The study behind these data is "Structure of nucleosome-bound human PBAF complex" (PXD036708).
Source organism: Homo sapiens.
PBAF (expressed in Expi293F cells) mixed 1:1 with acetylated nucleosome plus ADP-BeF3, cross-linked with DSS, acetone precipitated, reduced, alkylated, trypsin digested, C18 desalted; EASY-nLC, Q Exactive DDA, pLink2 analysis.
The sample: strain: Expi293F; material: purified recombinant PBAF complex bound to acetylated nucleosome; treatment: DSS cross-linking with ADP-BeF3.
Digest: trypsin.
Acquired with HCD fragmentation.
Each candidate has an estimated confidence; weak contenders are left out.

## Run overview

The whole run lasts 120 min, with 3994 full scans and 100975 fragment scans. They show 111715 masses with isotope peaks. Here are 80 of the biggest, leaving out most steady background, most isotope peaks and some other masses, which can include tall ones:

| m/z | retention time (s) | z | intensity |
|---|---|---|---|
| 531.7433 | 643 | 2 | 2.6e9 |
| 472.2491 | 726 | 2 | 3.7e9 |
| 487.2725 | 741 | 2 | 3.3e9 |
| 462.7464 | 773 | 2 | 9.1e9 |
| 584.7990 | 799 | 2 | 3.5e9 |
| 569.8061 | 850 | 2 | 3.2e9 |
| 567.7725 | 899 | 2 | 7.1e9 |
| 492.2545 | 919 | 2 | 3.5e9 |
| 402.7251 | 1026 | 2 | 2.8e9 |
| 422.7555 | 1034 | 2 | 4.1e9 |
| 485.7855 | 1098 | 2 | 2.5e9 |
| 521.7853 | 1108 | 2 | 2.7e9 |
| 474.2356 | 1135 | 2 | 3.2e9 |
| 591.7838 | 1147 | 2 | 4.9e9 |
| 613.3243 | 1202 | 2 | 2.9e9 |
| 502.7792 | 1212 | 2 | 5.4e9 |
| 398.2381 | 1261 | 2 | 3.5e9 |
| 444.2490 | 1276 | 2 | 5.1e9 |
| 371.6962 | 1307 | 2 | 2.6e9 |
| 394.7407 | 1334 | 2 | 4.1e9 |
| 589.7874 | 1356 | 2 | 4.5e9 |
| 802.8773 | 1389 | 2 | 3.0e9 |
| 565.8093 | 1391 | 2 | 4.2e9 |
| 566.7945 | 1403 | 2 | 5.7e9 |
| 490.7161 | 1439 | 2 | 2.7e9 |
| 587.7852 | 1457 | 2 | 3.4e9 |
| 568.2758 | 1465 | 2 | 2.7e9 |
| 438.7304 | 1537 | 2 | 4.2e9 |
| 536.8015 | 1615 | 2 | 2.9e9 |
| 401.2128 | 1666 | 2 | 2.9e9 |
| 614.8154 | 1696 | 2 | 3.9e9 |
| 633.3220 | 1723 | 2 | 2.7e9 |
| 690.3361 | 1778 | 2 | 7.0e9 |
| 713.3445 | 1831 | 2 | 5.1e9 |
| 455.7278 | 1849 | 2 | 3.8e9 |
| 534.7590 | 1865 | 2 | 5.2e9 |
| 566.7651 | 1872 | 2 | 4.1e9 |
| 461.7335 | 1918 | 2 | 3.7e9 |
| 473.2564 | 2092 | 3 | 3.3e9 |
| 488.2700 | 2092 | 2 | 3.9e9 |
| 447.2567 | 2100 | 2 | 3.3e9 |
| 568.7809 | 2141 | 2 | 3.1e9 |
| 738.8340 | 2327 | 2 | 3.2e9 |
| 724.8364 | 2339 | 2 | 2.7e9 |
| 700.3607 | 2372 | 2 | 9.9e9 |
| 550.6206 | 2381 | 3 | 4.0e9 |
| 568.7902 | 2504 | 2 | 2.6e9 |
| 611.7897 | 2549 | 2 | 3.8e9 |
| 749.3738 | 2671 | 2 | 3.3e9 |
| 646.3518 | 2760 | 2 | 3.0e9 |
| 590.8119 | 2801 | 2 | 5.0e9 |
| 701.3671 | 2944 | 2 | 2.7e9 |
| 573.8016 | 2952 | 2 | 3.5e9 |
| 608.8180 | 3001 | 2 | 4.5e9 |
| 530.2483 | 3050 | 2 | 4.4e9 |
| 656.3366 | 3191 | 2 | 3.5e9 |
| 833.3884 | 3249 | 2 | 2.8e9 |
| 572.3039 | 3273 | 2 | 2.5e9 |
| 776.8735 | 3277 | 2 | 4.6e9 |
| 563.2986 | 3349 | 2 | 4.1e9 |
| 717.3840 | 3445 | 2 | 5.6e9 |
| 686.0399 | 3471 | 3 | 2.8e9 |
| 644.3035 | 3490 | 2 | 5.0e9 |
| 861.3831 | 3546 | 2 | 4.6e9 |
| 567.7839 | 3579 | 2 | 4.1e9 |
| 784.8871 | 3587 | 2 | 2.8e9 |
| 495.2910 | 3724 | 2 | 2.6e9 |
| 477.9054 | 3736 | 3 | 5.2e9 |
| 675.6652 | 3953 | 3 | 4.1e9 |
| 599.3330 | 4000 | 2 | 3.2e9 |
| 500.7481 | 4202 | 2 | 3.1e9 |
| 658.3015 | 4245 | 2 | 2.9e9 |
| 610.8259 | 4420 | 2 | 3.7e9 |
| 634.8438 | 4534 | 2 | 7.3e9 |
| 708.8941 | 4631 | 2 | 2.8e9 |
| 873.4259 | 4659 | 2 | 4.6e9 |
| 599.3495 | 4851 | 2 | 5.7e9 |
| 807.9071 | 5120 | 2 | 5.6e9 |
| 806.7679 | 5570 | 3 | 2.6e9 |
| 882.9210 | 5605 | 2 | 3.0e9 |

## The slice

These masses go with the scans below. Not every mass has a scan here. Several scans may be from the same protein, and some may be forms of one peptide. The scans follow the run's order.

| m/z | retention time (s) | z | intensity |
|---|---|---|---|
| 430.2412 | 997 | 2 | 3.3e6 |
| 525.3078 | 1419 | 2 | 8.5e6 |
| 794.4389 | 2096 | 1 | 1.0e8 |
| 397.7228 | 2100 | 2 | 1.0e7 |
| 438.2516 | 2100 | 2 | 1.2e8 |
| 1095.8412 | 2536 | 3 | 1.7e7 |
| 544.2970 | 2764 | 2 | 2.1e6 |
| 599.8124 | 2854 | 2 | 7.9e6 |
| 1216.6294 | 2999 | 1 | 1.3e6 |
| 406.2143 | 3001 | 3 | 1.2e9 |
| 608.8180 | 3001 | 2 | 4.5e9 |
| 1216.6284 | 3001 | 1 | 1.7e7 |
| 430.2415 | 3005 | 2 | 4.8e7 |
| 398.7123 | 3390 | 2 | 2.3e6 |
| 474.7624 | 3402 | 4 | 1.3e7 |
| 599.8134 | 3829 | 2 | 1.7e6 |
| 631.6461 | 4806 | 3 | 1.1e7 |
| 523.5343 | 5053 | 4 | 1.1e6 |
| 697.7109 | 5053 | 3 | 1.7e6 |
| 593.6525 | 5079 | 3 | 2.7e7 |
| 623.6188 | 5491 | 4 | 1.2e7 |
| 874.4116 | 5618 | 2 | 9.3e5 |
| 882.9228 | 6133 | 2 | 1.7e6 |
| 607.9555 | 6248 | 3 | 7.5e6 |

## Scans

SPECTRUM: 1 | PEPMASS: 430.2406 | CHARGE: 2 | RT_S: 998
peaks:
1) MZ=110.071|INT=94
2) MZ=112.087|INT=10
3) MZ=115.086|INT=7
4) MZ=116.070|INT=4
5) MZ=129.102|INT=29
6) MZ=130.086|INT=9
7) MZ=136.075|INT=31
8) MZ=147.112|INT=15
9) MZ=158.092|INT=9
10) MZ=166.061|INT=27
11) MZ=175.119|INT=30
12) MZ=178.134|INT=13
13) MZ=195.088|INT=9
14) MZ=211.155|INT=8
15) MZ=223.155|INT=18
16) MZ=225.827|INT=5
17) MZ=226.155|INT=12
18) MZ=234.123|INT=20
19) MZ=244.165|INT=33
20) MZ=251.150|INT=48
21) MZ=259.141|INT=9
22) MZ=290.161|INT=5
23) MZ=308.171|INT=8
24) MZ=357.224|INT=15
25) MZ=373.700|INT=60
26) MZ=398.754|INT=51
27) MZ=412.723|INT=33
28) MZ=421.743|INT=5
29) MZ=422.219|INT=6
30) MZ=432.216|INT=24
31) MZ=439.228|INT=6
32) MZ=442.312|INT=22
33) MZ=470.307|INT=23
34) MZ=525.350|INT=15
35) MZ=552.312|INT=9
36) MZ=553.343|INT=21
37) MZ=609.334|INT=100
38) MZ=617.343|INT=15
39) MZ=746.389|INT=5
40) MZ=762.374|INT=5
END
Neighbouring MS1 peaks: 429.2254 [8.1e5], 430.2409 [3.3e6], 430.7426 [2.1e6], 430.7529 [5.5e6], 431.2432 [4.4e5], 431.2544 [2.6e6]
Assignment: LHGLYTR
Match probability: 0.99
Matched peaks:
110.07 immonium H
112.09 immonium R-NH3
136.08 immonium Y
158.09 y1-NH3
175.12 y1
195.09 internal HG
223.16 a2
251.15 b2
259.14 y2-NH3
290.16 b3-H2O
308.17 b3
373.70 y6^2+
439.23 y3
552.31 y4
609.33 y5
746.39 y6

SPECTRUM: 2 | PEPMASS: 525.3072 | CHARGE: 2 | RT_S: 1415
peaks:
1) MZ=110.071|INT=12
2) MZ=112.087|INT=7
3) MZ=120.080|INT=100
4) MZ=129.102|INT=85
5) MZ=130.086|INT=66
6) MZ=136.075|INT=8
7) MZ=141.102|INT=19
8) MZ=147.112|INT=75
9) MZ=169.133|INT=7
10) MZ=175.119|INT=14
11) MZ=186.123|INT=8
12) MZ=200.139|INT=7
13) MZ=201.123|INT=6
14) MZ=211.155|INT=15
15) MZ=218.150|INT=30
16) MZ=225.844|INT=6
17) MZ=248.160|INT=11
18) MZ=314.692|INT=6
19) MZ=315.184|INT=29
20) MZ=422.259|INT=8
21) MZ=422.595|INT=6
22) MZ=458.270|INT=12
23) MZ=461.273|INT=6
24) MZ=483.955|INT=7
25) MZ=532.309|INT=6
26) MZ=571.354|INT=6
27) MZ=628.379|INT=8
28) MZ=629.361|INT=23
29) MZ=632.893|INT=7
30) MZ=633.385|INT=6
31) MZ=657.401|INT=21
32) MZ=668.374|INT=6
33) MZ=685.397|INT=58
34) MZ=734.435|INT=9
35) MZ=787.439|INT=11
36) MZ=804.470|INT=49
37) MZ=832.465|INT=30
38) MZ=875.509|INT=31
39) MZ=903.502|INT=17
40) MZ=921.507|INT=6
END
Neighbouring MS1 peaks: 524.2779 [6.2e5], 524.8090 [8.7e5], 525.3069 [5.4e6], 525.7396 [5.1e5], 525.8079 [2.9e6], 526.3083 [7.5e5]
Assignment: RVTTLGGFAK
Match probability: 0.99
Matched peaks:
112.09 immonium R-NH3
120.08 immonium F
129.10 y1-H2O
130.09 y1-NH3
147.11 y1
200.14 y2-H2O
201.12 y2-NH3
218.15 y2
314.69 b6^2+
458.27 b4
571.35 b5
628.38 b6
657.40 a7
668.37 b7-NH3
685.40 b7
804.47 a8
832.47 b8
875.51 a9
903.50 b9

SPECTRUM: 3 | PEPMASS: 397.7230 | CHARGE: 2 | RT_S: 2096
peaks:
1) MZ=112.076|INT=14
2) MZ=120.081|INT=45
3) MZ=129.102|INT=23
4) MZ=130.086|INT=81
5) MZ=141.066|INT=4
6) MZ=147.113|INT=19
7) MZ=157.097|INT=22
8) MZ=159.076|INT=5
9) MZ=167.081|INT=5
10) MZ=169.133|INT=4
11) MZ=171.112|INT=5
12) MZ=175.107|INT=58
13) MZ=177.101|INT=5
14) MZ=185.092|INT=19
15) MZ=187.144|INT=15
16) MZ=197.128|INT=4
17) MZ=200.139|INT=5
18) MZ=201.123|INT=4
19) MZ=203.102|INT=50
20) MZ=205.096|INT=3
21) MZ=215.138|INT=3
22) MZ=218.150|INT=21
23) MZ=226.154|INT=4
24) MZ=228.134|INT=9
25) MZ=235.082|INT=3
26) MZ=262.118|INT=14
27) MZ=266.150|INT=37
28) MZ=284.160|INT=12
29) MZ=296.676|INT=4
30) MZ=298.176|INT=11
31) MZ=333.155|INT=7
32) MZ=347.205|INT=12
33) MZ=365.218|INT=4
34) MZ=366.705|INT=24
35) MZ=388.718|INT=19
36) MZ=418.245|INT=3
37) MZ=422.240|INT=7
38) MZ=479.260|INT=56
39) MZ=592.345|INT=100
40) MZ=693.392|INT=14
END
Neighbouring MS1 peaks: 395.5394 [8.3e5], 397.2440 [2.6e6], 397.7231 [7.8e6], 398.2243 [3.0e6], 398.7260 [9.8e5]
Against scan 2, this peptide measures about 255.17 Da lighter. The peaks in common include scan 2's y1 and y2. Moved by the same mass: that scan's b4 to 203.10 (b2 here).
Assignment: TTLGGFAK
Match probability: 0.99
Matched peaks:
120.08 immonium F
129.10 y1-H2O
130.09 y1-NH3
147.11 y1
171.11 internal LG
175.11 a2
177.10 internal GF-CO
185.09 b2-H2O
187.14 internal TL-CO
197.13 internal TL-H2O
200.14 y2-H2O
201.12 y2-NH3
203.10 b2
205.10 internal GF
215.14 internal TL
218.15 y2
228.13 internal LGG
262.12 internal GGF
296.68 y6^2+
298.18 b3-H2O
333.16 internal GGFA
347.21 y3-H2O
365.22 y3
388.72 prec-H2O^2+
422.24 y4
479.26 y5
592.35 y6
693.39 y7

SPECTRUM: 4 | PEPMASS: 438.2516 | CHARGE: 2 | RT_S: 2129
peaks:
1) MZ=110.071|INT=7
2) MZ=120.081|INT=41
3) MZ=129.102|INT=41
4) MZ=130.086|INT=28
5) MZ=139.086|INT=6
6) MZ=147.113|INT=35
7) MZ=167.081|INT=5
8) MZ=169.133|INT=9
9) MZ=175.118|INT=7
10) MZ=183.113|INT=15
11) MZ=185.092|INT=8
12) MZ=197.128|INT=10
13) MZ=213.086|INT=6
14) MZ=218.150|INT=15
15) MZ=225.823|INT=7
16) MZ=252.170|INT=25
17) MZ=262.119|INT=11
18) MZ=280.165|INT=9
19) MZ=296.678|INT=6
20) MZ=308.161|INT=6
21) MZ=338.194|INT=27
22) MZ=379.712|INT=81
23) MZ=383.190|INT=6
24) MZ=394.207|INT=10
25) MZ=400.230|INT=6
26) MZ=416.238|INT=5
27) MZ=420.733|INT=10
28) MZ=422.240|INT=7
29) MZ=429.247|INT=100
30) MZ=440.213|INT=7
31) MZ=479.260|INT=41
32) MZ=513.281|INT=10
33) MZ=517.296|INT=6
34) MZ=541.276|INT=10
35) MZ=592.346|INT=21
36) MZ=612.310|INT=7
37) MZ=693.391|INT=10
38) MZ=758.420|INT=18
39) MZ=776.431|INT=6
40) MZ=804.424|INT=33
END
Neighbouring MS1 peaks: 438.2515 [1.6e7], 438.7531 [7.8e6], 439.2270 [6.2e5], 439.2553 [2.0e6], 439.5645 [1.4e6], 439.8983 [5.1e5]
Against scan 3, this peptide measures about 81.06 Da heavier. The two peak together, so the shorter may have broken off the longer in the ion source. The peaks in common include scan 3's y1, y2, y4, y5, y6, y6^2+ and y7.
Assignment: VT[Dehydrated]TLGGFAK
Match probability: 0.90
Matched peaks:
120.08 immonium F
129.10 y1-H2O
130.09 y1-NH3
147.11 y1
167.08 internal T[Dehydrated]T-H2O
183.11 b2
185.09 internal T[Dehydrated]T
218.15 y2
262.12 internal GGF
296.68 y6^2+
338.19 y7-H2O^2+
379.71 y8-H2O^2+
422.24 y4
429.25 prec-H2O^2+
479.26 y5
592.35 y6
693.39 y7
758.42 y8-H2O
776.43 y8

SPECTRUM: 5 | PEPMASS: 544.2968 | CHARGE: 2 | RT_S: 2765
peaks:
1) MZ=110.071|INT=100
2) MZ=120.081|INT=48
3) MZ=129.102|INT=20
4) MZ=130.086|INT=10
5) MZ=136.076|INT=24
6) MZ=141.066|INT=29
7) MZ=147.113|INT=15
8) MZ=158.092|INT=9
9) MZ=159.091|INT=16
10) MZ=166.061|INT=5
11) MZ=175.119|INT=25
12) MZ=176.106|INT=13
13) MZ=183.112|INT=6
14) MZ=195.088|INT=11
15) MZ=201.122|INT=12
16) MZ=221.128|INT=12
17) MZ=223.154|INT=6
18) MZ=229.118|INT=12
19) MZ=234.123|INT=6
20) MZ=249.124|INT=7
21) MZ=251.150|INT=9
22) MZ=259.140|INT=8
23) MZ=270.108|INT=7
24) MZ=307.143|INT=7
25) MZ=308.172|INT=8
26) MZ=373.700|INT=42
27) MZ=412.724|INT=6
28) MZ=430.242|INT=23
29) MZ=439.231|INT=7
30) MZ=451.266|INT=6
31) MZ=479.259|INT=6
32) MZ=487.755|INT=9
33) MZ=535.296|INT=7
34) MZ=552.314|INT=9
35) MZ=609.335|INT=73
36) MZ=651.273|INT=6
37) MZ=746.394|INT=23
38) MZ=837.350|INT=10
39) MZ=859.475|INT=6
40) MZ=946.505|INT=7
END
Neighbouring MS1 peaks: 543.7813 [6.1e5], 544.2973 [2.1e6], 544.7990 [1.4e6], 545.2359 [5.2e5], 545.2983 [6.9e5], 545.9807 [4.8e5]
Against scan 1, this peptide measures about 228.11 Da heavier. Recurring here: scan 1's y1, y3, y4, y5, y6 and y6^2+. Shifted by that mass: scan 1's b2 to 479.26 (b4 here).
Assignment: LDLHGLYTR
Match probability: 0.99
Matched peaks:
110.07 immonium H
136.08 immonium Y
158.09 y1-NH3
175.12 y1
195.09 internal HG
201.12 a2
223.15 internal LH-CO
229.12 b2
251.15 internal LH
259.14 y2-NH3
308.17 internal LHG
373.70 y6^2+
430.24 y7^2+
439.23 y3
451.27 a4
479.26 b4
487.76 y8^2+
535.30 prec-H2O^2+
552.31 y4
609.34 y5
746.39 y6
859.48 y7

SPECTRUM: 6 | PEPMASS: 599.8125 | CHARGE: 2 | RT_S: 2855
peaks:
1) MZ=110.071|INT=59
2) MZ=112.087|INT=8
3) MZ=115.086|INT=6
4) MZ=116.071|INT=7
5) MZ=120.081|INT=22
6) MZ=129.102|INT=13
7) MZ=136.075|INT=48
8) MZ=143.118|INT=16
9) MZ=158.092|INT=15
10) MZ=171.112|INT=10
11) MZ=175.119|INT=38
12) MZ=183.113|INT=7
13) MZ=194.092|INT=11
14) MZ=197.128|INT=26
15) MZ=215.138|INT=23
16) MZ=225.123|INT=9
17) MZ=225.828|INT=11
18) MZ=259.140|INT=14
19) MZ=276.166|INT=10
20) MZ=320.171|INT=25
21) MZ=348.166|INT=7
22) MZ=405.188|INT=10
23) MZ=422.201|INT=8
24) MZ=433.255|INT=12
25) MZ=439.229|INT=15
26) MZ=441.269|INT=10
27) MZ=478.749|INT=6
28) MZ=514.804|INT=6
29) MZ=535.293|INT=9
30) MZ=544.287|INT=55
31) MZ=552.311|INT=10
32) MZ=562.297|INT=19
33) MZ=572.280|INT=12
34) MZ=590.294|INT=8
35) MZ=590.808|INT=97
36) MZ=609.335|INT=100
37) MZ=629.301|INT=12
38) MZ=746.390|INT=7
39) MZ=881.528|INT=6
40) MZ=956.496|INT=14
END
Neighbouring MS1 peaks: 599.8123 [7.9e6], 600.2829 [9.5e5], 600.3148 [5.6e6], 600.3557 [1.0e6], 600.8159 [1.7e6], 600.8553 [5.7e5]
Relative to scan 5, the neutral mass is about 111.03 Da heavier. Recurring here: that scan's y1, y3, y4, y5 and y6. Moved by the same mass: scan 5's b4 to 590.29 (b5 here).
Assignment: ELD[Dehydrated]LHGLYTR
Match probability: 0.90
Matched peaks:
110.07 immonium H
112.09 immonium R-NH3
136.08 immonium Y
143.12 internal GL-CO
158.09 y1-NH3
171.11 internal GL
175.12 y1
215.14 a2
225.12 b2-H2O
259.14 y2-NH3
276.17 y2
348.17 internal D[Dehydrated]LH
405.19 internal D[Dehydrated]LHG
422.20 y3-NH3
439.23 y3
478.75 y8^2+
535.29 y9^2+
552.31 y4
562.30 a5
572.28 b5-H2O
590.29 b5
590.81 prec-H2O^2+
609.34 y5
629.30 b6-H2O
746.39 y6
956.50 y8

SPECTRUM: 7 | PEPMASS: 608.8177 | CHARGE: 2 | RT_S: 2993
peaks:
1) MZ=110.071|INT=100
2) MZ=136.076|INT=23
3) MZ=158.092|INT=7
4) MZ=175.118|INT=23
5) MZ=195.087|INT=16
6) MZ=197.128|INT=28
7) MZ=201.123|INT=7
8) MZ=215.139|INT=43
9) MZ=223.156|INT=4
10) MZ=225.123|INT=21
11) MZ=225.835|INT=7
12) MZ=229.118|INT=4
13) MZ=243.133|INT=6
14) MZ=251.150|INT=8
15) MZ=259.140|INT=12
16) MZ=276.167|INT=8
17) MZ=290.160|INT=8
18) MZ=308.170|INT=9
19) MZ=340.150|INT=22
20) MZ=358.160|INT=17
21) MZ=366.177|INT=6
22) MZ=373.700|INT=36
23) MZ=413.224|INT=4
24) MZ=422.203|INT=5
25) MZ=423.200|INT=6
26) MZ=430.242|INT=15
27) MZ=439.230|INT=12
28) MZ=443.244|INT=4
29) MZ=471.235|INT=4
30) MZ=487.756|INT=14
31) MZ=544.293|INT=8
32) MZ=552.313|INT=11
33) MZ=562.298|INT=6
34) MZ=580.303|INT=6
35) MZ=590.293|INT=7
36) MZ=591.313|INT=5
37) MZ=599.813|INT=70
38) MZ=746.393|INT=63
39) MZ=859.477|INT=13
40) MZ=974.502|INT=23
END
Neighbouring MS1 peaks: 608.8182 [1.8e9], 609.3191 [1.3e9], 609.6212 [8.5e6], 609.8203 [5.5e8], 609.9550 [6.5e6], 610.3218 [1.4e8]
Against scan 6, this peptide measures about 18.01 Da heavier. Recurring here: scan 6's y1, y2, y3, y4 and y6. Shifted by that mass, divided by the ion's charge: scan 6's y8 to 974.50, y8^2+ to 487.76, y9^2+ to 544.29.
Assignment: ELDLHGLYTR
Match probability: 0.99
Matched peaks:
110.07 immonium H
136.08 immonium Y
158.09 y1-NH3
175.12 y1
195.09 internal HG
201.12 internal LD-CO
215.14 a2
223.16 internal LH-CO
225.12 b2-H2O
229.12 internal LD
243.13 b2
251.15 internal LH
259.14 y2-NH3
276.17 y2
308.17 internal LHG
340.15 b3-H2O
358.16 b3
366.18 internal DLH
373.70 y6^2+
422.20 y3-NH3
423.20 internal DLHG
430.24 y7^2+
439.23 y3
471.24 b8^2+
487.76 y8^2+
544.29 y9^2+
552.31 y4
590.29 b5-H2O
599.81 prec-H2O^2+
746.39 y6
859.48 y7
974.50 y8

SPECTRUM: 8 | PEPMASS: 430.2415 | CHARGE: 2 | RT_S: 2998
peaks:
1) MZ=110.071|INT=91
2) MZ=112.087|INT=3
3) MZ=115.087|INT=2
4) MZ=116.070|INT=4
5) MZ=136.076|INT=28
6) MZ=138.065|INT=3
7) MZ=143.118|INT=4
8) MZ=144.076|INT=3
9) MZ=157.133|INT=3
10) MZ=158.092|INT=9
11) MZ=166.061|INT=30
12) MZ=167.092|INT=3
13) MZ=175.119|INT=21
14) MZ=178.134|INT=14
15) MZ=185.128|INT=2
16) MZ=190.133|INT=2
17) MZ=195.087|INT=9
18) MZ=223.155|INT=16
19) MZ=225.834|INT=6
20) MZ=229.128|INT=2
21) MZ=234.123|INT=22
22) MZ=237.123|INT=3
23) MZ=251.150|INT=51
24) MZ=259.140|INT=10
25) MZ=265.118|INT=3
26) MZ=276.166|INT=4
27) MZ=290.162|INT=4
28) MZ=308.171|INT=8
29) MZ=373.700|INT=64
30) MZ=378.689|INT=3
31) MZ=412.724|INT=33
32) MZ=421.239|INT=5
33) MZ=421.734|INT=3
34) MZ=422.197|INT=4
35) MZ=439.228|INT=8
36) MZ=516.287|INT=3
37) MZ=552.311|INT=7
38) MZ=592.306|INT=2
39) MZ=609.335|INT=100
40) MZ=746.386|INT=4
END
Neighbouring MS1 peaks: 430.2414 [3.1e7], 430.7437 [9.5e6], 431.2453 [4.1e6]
Same precursor as scan 1, but 33 min later. Recurring here: scan 1's b2, b3, y1, y3, y4, y5, y6 and y6^2+.
Assignment: LHGLYTR
Match probability: 0.99
Matched peaks:
110.07 immonium H
112.09 immonium R-NH3
136.08 immonium Y
158.09 y1-NH3
167.09 internal HG-CO
175.12 y1
195.09 internal HG
223.16 a2
237.12 internal YT-CO
251.15 b2
259.14 y2-NH3
265.12 internal YT
276.17 y2
290.16 b3-H2O
308.17 b3
373.70 y6^2+
421.24 prec-H2O^2+
439.23 y3
552.31 y4
592.31 y5-NH3
609.34 y5
746.39 y6

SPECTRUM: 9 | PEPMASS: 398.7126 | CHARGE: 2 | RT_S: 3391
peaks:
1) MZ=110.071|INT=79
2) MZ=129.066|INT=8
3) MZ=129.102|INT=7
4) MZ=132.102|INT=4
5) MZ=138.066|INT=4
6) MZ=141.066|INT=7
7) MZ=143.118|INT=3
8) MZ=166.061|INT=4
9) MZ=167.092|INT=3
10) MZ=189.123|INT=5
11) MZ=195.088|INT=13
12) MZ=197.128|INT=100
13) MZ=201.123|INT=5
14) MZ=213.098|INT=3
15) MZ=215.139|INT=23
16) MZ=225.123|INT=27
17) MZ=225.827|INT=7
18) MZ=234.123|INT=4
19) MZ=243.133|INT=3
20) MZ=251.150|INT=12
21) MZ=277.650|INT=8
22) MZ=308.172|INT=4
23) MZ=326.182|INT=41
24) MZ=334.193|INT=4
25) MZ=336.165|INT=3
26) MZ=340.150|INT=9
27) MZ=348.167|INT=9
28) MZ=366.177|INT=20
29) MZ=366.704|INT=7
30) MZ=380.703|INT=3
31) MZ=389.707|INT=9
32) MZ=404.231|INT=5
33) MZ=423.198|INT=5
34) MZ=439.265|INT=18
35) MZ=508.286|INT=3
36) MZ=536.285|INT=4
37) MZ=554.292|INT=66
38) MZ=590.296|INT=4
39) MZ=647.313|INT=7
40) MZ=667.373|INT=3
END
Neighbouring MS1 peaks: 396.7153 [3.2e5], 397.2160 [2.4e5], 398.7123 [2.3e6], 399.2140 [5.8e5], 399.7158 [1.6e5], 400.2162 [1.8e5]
Compared with scan 7, the neutral mass is about 420.21 Da lighter. The peaks in common include scan 7's b2. Moved by the same mass, divided by the ion's charge: scan 7's y4 to 132.10 (y1 here), y6 to 326.18 (y3 here), y7 to 439.27 (y4 here), y8 to 554.29 (y5 here), y8^2+ to 277.65 (y5^2+ here).
Assignment: ELDLHGL
Match probability: 0.99
Matched peaks:
110.07 immonium H
132.10 y1
167.09 internal HG-CO
189.12 y2
195.09 internal HG
215.14 a2
225.12 b2-H2O
243.13 b2
251.15 internal LH
277.65 y5^2+
308.17 y3-H2O
326.18 y3
334.19 y6^2+
340.15 b3-H2O
366.18 internal DLH
389.71 prec-H2O^2+
423.20 internal DLHG
439.27 y4
536.29 y5-H2O
554.29 y5
590.30 b5-H2O
647.31 b6-H2O
667.37 y6

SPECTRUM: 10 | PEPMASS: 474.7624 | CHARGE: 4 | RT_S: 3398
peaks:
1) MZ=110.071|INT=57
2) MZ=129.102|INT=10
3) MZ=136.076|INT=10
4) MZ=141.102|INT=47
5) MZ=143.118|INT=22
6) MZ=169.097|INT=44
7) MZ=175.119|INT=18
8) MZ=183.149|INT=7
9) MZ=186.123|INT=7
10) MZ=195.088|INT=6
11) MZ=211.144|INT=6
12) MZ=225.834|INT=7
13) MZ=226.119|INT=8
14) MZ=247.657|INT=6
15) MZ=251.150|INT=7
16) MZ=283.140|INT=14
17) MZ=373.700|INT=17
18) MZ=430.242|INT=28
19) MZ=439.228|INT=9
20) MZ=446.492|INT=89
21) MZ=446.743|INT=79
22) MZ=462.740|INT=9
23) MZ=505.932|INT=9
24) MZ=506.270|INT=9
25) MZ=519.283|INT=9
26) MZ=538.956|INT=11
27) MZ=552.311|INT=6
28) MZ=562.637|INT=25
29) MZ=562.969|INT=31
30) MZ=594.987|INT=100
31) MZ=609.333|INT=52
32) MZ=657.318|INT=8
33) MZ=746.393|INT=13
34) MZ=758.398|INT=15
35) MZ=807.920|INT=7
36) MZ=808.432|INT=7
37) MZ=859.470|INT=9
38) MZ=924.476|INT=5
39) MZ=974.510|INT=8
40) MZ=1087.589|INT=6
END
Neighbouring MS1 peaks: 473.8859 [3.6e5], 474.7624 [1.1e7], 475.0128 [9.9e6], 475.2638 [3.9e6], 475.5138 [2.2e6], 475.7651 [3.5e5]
Relative to scan 7, this peptide measures about 679.40 Da heavier. Recurring here: scan 7's y1, y3, y4, y6, y6^2+, y7, y7^2+ and y8.
Assignment: IPAVGGK[Carbamidomethyl]ELDLHGLYTR
Match probability: 0.60
Lower-ranked matches: IPAVGGKE[Carbamidomethyl]LDLHGLYTR (prob. 0.10)
The site of the modification is ambiguous.
Matched peaks for the leading candidate:
110.07 immonium H
136.08 immonium Y
141.10 internal PA-CO
169.10 internal PA
175.12 y1
183.15 a2
195.09 internal HG
211.14 b2
251.15 internal LH
373.70 y6^2+
430.24 y7^2+
439.23 y3
446.49 y16^4+
446.74 y16^4+ isotope
505.93 y13^3+
506.27 y13^3+ isotope
519.28 b10^2+
538.96 y14^3+
552.31 y4
562.64 y15^3+
562.97 y15^3+ isotope
594.99 y16^3+
609.33 y5
746.39 y6
758.40 y13^2+
859.47 y7
974.51 y8
1087.59 y9

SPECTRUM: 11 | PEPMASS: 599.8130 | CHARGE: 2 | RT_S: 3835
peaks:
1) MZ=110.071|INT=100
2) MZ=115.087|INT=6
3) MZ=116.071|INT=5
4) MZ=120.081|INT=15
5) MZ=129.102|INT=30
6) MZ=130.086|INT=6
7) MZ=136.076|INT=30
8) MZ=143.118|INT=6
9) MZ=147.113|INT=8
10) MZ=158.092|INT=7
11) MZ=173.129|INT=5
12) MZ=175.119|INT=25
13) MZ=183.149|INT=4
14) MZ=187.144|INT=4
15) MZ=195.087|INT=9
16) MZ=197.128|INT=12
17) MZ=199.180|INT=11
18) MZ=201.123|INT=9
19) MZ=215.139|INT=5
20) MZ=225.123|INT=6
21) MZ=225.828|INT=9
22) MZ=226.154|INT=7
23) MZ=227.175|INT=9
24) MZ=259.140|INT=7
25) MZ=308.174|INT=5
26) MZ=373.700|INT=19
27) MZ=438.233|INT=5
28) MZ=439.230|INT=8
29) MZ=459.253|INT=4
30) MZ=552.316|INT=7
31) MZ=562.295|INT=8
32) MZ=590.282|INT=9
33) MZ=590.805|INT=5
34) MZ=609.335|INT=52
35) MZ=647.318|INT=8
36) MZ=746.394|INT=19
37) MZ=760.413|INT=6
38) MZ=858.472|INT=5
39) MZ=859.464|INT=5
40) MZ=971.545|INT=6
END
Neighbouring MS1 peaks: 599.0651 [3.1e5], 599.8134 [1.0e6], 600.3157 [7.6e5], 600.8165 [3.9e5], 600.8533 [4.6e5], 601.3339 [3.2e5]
Against scan 7, this peptide measures about 18.01 Da lighter. Shared peaks include scan 7's y1, y3, y4, y6, y6^2+ and y7. Moved by the same mass: scan 7's b2 to 225.12.
Assignment: [Glu->pyro-Glu]-ELDLHGLYTR
Match probability: 0.70
Matched peaks:
110.07 immonium H
136.08 immonium Y
158.09 y1-NH3
175.12 y1
195.09 internal HG
197.13 a2
225.12 b2
259.14 y2-NH3
373.70 y6^2+
439.23 y3
552.32 y4
590.81 prec-H2O^2+
609.34 y5
647.32 b6
746.39 y6
859.46 y7

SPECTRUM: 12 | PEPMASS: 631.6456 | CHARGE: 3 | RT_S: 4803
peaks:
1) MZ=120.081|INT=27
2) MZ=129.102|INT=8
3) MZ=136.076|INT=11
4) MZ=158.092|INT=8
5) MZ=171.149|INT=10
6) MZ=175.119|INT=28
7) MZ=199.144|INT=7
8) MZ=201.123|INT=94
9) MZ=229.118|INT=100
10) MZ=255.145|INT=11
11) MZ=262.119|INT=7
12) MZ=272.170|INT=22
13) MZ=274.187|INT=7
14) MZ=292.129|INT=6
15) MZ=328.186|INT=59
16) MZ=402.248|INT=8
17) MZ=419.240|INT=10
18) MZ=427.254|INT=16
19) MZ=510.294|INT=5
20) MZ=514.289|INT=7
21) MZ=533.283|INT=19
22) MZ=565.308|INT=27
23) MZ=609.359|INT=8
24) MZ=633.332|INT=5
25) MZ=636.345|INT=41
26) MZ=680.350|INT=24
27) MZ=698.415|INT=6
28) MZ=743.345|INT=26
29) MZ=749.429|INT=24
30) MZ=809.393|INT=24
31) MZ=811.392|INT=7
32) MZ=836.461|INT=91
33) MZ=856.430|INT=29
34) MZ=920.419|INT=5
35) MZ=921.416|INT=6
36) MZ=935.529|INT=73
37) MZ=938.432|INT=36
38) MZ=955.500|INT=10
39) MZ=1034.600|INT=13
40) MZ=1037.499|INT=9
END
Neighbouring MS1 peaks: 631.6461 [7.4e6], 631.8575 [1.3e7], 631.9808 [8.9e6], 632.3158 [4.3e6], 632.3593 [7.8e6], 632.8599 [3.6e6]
Assignment: KNQWGEIVEEFNFPR
Match probability: 0.99
Matched peaks:
120.08 immonium F
158.09 y1-NH3
175.12 y1
255.15 y2-NH3
272.17 y2
419.24 y3
533.28 y4
680.35 y5
743.35 b6
809.39 y6
811.39 b13^2+
856.43 b7
920.42 y7-H2O
921.42 y7-NH3
938.43 y7
955.50 b8
1037.50 y8

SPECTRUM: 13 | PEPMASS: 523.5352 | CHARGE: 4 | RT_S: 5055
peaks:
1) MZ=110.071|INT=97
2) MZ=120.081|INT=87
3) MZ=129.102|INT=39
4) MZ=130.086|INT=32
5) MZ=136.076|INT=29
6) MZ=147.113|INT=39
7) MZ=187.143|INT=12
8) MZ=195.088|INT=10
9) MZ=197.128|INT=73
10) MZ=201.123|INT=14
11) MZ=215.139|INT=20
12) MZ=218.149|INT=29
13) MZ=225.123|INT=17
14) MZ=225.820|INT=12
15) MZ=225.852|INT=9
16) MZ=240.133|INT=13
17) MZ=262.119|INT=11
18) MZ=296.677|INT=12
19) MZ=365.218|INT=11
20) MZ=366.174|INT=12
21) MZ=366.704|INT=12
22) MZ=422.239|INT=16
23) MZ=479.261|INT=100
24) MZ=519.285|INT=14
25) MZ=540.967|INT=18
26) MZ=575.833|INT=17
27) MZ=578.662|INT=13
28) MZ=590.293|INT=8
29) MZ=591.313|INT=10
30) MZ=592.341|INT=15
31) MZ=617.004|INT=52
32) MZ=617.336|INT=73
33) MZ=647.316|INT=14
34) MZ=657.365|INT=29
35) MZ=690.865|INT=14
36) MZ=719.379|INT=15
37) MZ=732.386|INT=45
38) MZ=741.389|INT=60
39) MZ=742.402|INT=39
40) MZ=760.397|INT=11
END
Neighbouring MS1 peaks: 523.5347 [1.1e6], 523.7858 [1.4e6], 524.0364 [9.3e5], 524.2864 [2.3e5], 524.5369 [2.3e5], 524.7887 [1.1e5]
Against scan 3, this peptide measures about 1296.68 Da heavier. The peaks in common include that scan's y1, y2, y3, y4, y5, y6 and y6^2+.
Assignment: ELDLHGLYTRVTTLGGFAK
Match probability: 0.99
Matched peaks:
110.07 immonium H
120.08 immonium F
129.10 y1-H2O
130.09 y1-NH3
136.08 immonium Y
147.11 y1
195.09 internal HG
201.12 y2-NH3
215.14 a2
218.15 y2
225.12 b2-H2O
240.13 y5^2+
262.12 internal GGF
296.68 y6^2+
365.22 y3
366.17 internal DLH
422.24 y4
479.26 y5
519.29 prec-NH3^4+
540.97 y15^3+
575.83 y11^2+
578.66 y16^3+
590.29 b5-H2O
592.34 y6
617.00 y17^3+
617.34 y17^3+ isotope
647.32 b6-H2O
657.37 y12^2+
690.87 b12-H2O^2+
741.39 b13-H2O^2+
760.40 b7-H2O

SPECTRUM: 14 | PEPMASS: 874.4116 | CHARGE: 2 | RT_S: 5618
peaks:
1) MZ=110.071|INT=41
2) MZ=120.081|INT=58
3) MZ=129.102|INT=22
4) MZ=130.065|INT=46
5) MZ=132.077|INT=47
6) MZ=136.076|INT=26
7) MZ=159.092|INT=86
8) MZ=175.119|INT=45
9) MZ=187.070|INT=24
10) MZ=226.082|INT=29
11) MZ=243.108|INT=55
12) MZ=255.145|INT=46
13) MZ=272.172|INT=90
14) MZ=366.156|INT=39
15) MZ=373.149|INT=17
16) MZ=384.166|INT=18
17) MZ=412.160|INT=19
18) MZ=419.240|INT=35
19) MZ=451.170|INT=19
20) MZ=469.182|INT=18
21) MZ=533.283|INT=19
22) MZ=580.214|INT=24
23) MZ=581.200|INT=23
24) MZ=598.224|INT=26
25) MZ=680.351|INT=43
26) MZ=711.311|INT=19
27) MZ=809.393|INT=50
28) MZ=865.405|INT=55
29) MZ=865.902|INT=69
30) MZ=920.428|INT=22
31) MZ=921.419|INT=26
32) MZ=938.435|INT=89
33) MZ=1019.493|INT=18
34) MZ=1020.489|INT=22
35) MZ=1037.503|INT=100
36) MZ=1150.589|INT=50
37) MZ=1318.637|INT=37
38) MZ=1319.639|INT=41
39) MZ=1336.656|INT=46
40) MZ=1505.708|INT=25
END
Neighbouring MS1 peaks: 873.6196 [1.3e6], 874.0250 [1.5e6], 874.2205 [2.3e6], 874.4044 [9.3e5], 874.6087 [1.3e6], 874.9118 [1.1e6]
Assignment: no confident match

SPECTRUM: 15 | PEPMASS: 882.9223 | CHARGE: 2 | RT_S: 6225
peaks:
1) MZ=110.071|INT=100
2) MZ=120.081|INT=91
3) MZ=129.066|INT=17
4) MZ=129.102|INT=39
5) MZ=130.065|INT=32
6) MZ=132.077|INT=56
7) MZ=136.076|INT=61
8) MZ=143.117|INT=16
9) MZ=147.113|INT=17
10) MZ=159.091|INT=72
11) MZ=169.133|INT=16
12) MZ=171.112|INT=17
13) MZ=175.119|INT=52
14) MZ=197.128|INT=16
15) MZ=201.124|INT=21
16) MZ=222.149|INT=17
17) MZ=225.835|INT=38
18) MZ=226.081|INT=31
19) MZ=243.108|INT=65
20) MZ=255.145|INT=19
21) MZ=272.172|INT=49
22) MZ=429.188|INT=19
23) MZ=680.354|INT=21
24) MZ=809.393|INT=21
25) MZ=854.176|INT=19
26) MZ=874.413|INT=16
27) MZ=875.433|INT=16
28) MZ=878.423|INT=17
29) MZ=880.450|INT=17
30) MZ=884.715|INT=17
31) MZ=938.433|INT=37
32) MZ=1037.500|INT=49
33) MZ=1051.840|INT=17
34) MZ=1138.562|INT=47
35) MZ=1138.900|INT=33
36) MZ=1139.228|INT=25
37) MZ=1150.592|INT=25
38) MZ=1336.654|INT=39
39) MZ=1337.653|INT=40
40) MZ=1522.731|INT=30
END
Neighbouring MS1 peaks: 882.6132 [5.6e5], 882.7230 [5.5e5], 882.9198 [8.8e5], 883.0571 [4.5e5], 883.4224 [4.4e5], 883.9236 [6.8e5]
Relative to scan 12, the neutral mass is about 128.08 Da lighter. The peaks in common include that scan's y1, y2, y5, y6, y7 and y8.
Assignment: NQWGEIVEEFNFPR
Match probability: 0.99
Matched peaks:
120.08 immonium F
159.09 immonium W
175.12 y1
226.08 b2-NH3
243.11 b2
255.15 y2-NH3
272.17 y2
429.19 b3
680.35 y5
809.39 y6
874.41 prec-NH3^2+
938.43 y7
1037.50 y8
1150.59 y9
1336.65 y11
1337.65 y11 isotope
1522.73 y12

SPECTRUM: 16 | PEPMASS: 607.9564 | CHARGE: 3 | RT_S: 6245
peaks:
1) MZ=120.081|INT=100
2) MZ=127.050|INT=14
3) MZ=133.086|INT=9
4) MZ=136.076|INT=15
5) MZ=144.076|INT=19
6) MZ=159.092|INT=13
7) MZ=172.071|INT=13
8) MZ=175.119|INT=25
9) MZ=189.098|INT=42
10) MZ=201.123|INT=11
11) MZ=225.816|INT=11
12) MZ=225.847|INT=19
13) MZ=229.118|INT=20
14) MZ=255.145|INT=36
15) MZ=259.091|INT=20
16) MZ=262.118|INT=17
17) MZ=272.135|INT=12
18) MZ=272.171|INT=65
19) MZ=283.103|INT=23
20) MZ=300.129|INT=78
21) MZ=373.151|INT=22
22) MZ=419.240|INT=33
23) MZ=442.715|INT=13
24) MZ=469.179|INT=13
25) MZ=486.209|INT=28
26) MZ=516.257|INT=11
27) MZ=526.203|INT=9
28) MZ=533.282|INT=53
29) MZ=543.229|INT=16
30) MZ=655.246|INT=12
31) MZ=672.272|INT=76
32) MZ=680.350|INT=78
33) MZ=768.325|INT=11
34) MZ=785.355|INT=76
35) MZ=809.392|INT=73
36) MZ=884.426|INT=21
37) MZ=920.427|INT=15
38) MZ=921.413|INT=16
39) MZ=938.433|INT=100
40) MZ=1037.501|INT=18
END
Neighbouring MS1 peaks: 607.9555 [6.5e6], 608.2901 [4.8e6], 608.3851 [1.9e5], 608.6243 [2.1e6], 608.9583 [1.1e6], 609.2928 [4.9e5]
Against scan 15, this peptide measures about 57.02 Da heavier. Recurring here: that scan's y1, y2, y5, y6, y7 and y8. Shifted by that mass: that scan's b2 to 300.13, b3 to 486.21.
Assignment: [Carbamidomethyl]-NQWGEIVEEFNFPR
Match probability: 0.70
Matched peaks:
120.08 immonium F
144.08 a1
159.09 immonium W
172.07 b1
175.12 y1
201.12 internal VE-CO
229.12 internal VE
255.15 y2-NH3
259.09 internal EE
262.12 internal FN
272.14 a2
272.17 y2
283.10 b2-NH3
300.13 b2
373.15 internal WGE
419.24 y3
469.18 b3-NH3
486.21 b3
516.26 y4-NH3
526.20 b4-NH3
533.28 y4
543.23 b4
655.25 b5-NH3
672.27 b5
680.35 y5
768.33 b6-NH3
785.36 b6
809.39 y6
884.43 b7
920.43 y7-H2O
921.41 y7-NH3
938.43 y7
1037.50 y8

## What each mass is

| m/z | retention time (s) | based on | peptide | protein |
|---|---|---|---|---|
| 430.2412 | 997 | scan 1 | LHGLYTR | ARID2 |
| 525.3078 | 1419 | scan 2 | RVTTLGGFAK | ARID2 |
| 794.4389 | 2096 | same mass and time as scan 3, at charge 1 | TTLGGFAK | ARID2 |
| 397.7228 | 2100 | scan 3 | TTLGGFAK | ARID2 |
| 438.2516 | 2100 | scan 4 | VT[Dehydrated]TLGGFAK | ARID2 |
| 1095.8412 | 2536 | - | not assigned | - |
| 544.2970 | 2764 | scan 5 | LDLHGLYTR | ARID2 |
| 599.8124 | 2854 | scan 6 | ELD[Dehydrated]LHGLYTR | ARID2 |
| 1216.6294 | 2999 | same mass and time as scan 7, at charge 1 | ELDLHGLYTR | ARID2 |
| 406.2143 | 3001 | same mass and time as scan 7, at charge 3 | ELDLHGLYTR | ARID2 |
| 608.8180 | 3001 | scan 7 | ELDLHGLYTR | ARID2 |
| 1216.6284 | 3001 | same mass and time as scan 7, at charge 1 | ELDLHGLYTR | ARID2 |
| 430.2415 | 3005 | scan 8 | LHGLYTR | ARID2 |
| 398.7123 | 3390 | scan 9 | ELDLHGL | ARID2 (or a close relative) |
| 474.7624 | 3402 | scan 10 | IPAVGGK[Carbamidomethyl]ELDLHGLYTR (uncertain) | ARID2, if the peptide is right |
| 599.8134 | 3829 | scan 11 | [Glu->pyro-Glu]-ELDLHGLYTR (uncertain) | ARID2, if the peptide is right |
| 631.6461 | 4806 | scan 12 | KNQWGEIVEEFNFPR | ARID2 |
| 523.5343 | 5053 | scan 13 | ELDLHGLYTRVTTLGGFAK | ARID2 |
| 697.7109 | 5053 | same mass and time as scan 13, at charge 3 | ELDLHGLYTRVTTLGGFAK | ARID2 |
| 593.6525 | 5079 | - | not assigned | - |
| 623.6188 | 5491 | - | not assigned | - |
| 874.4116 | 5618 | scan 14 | not assigned | - |
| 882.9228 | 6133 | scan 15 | NQWGEIVEEFNFPR | ARID2 |
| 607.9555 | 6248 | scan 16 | [Carbamidomethyl]-NQWGEIVEEFNFPR (uncertain) | ARID2, if the peptide is right |

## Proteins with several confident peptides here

- Scans 1, 2, 3, 4, 5, 6, 7, 8, 9, 12, 13 and 15: 10 peptides of AT-rich interactive domain-containing protein 2 (ARID2, Q68CP9). These scans cover residues 44-62 and 66-80 of its 1835 residues. 1 of the peptides could also come from a close relative. Scans 10, 11 and 16 may belong here too.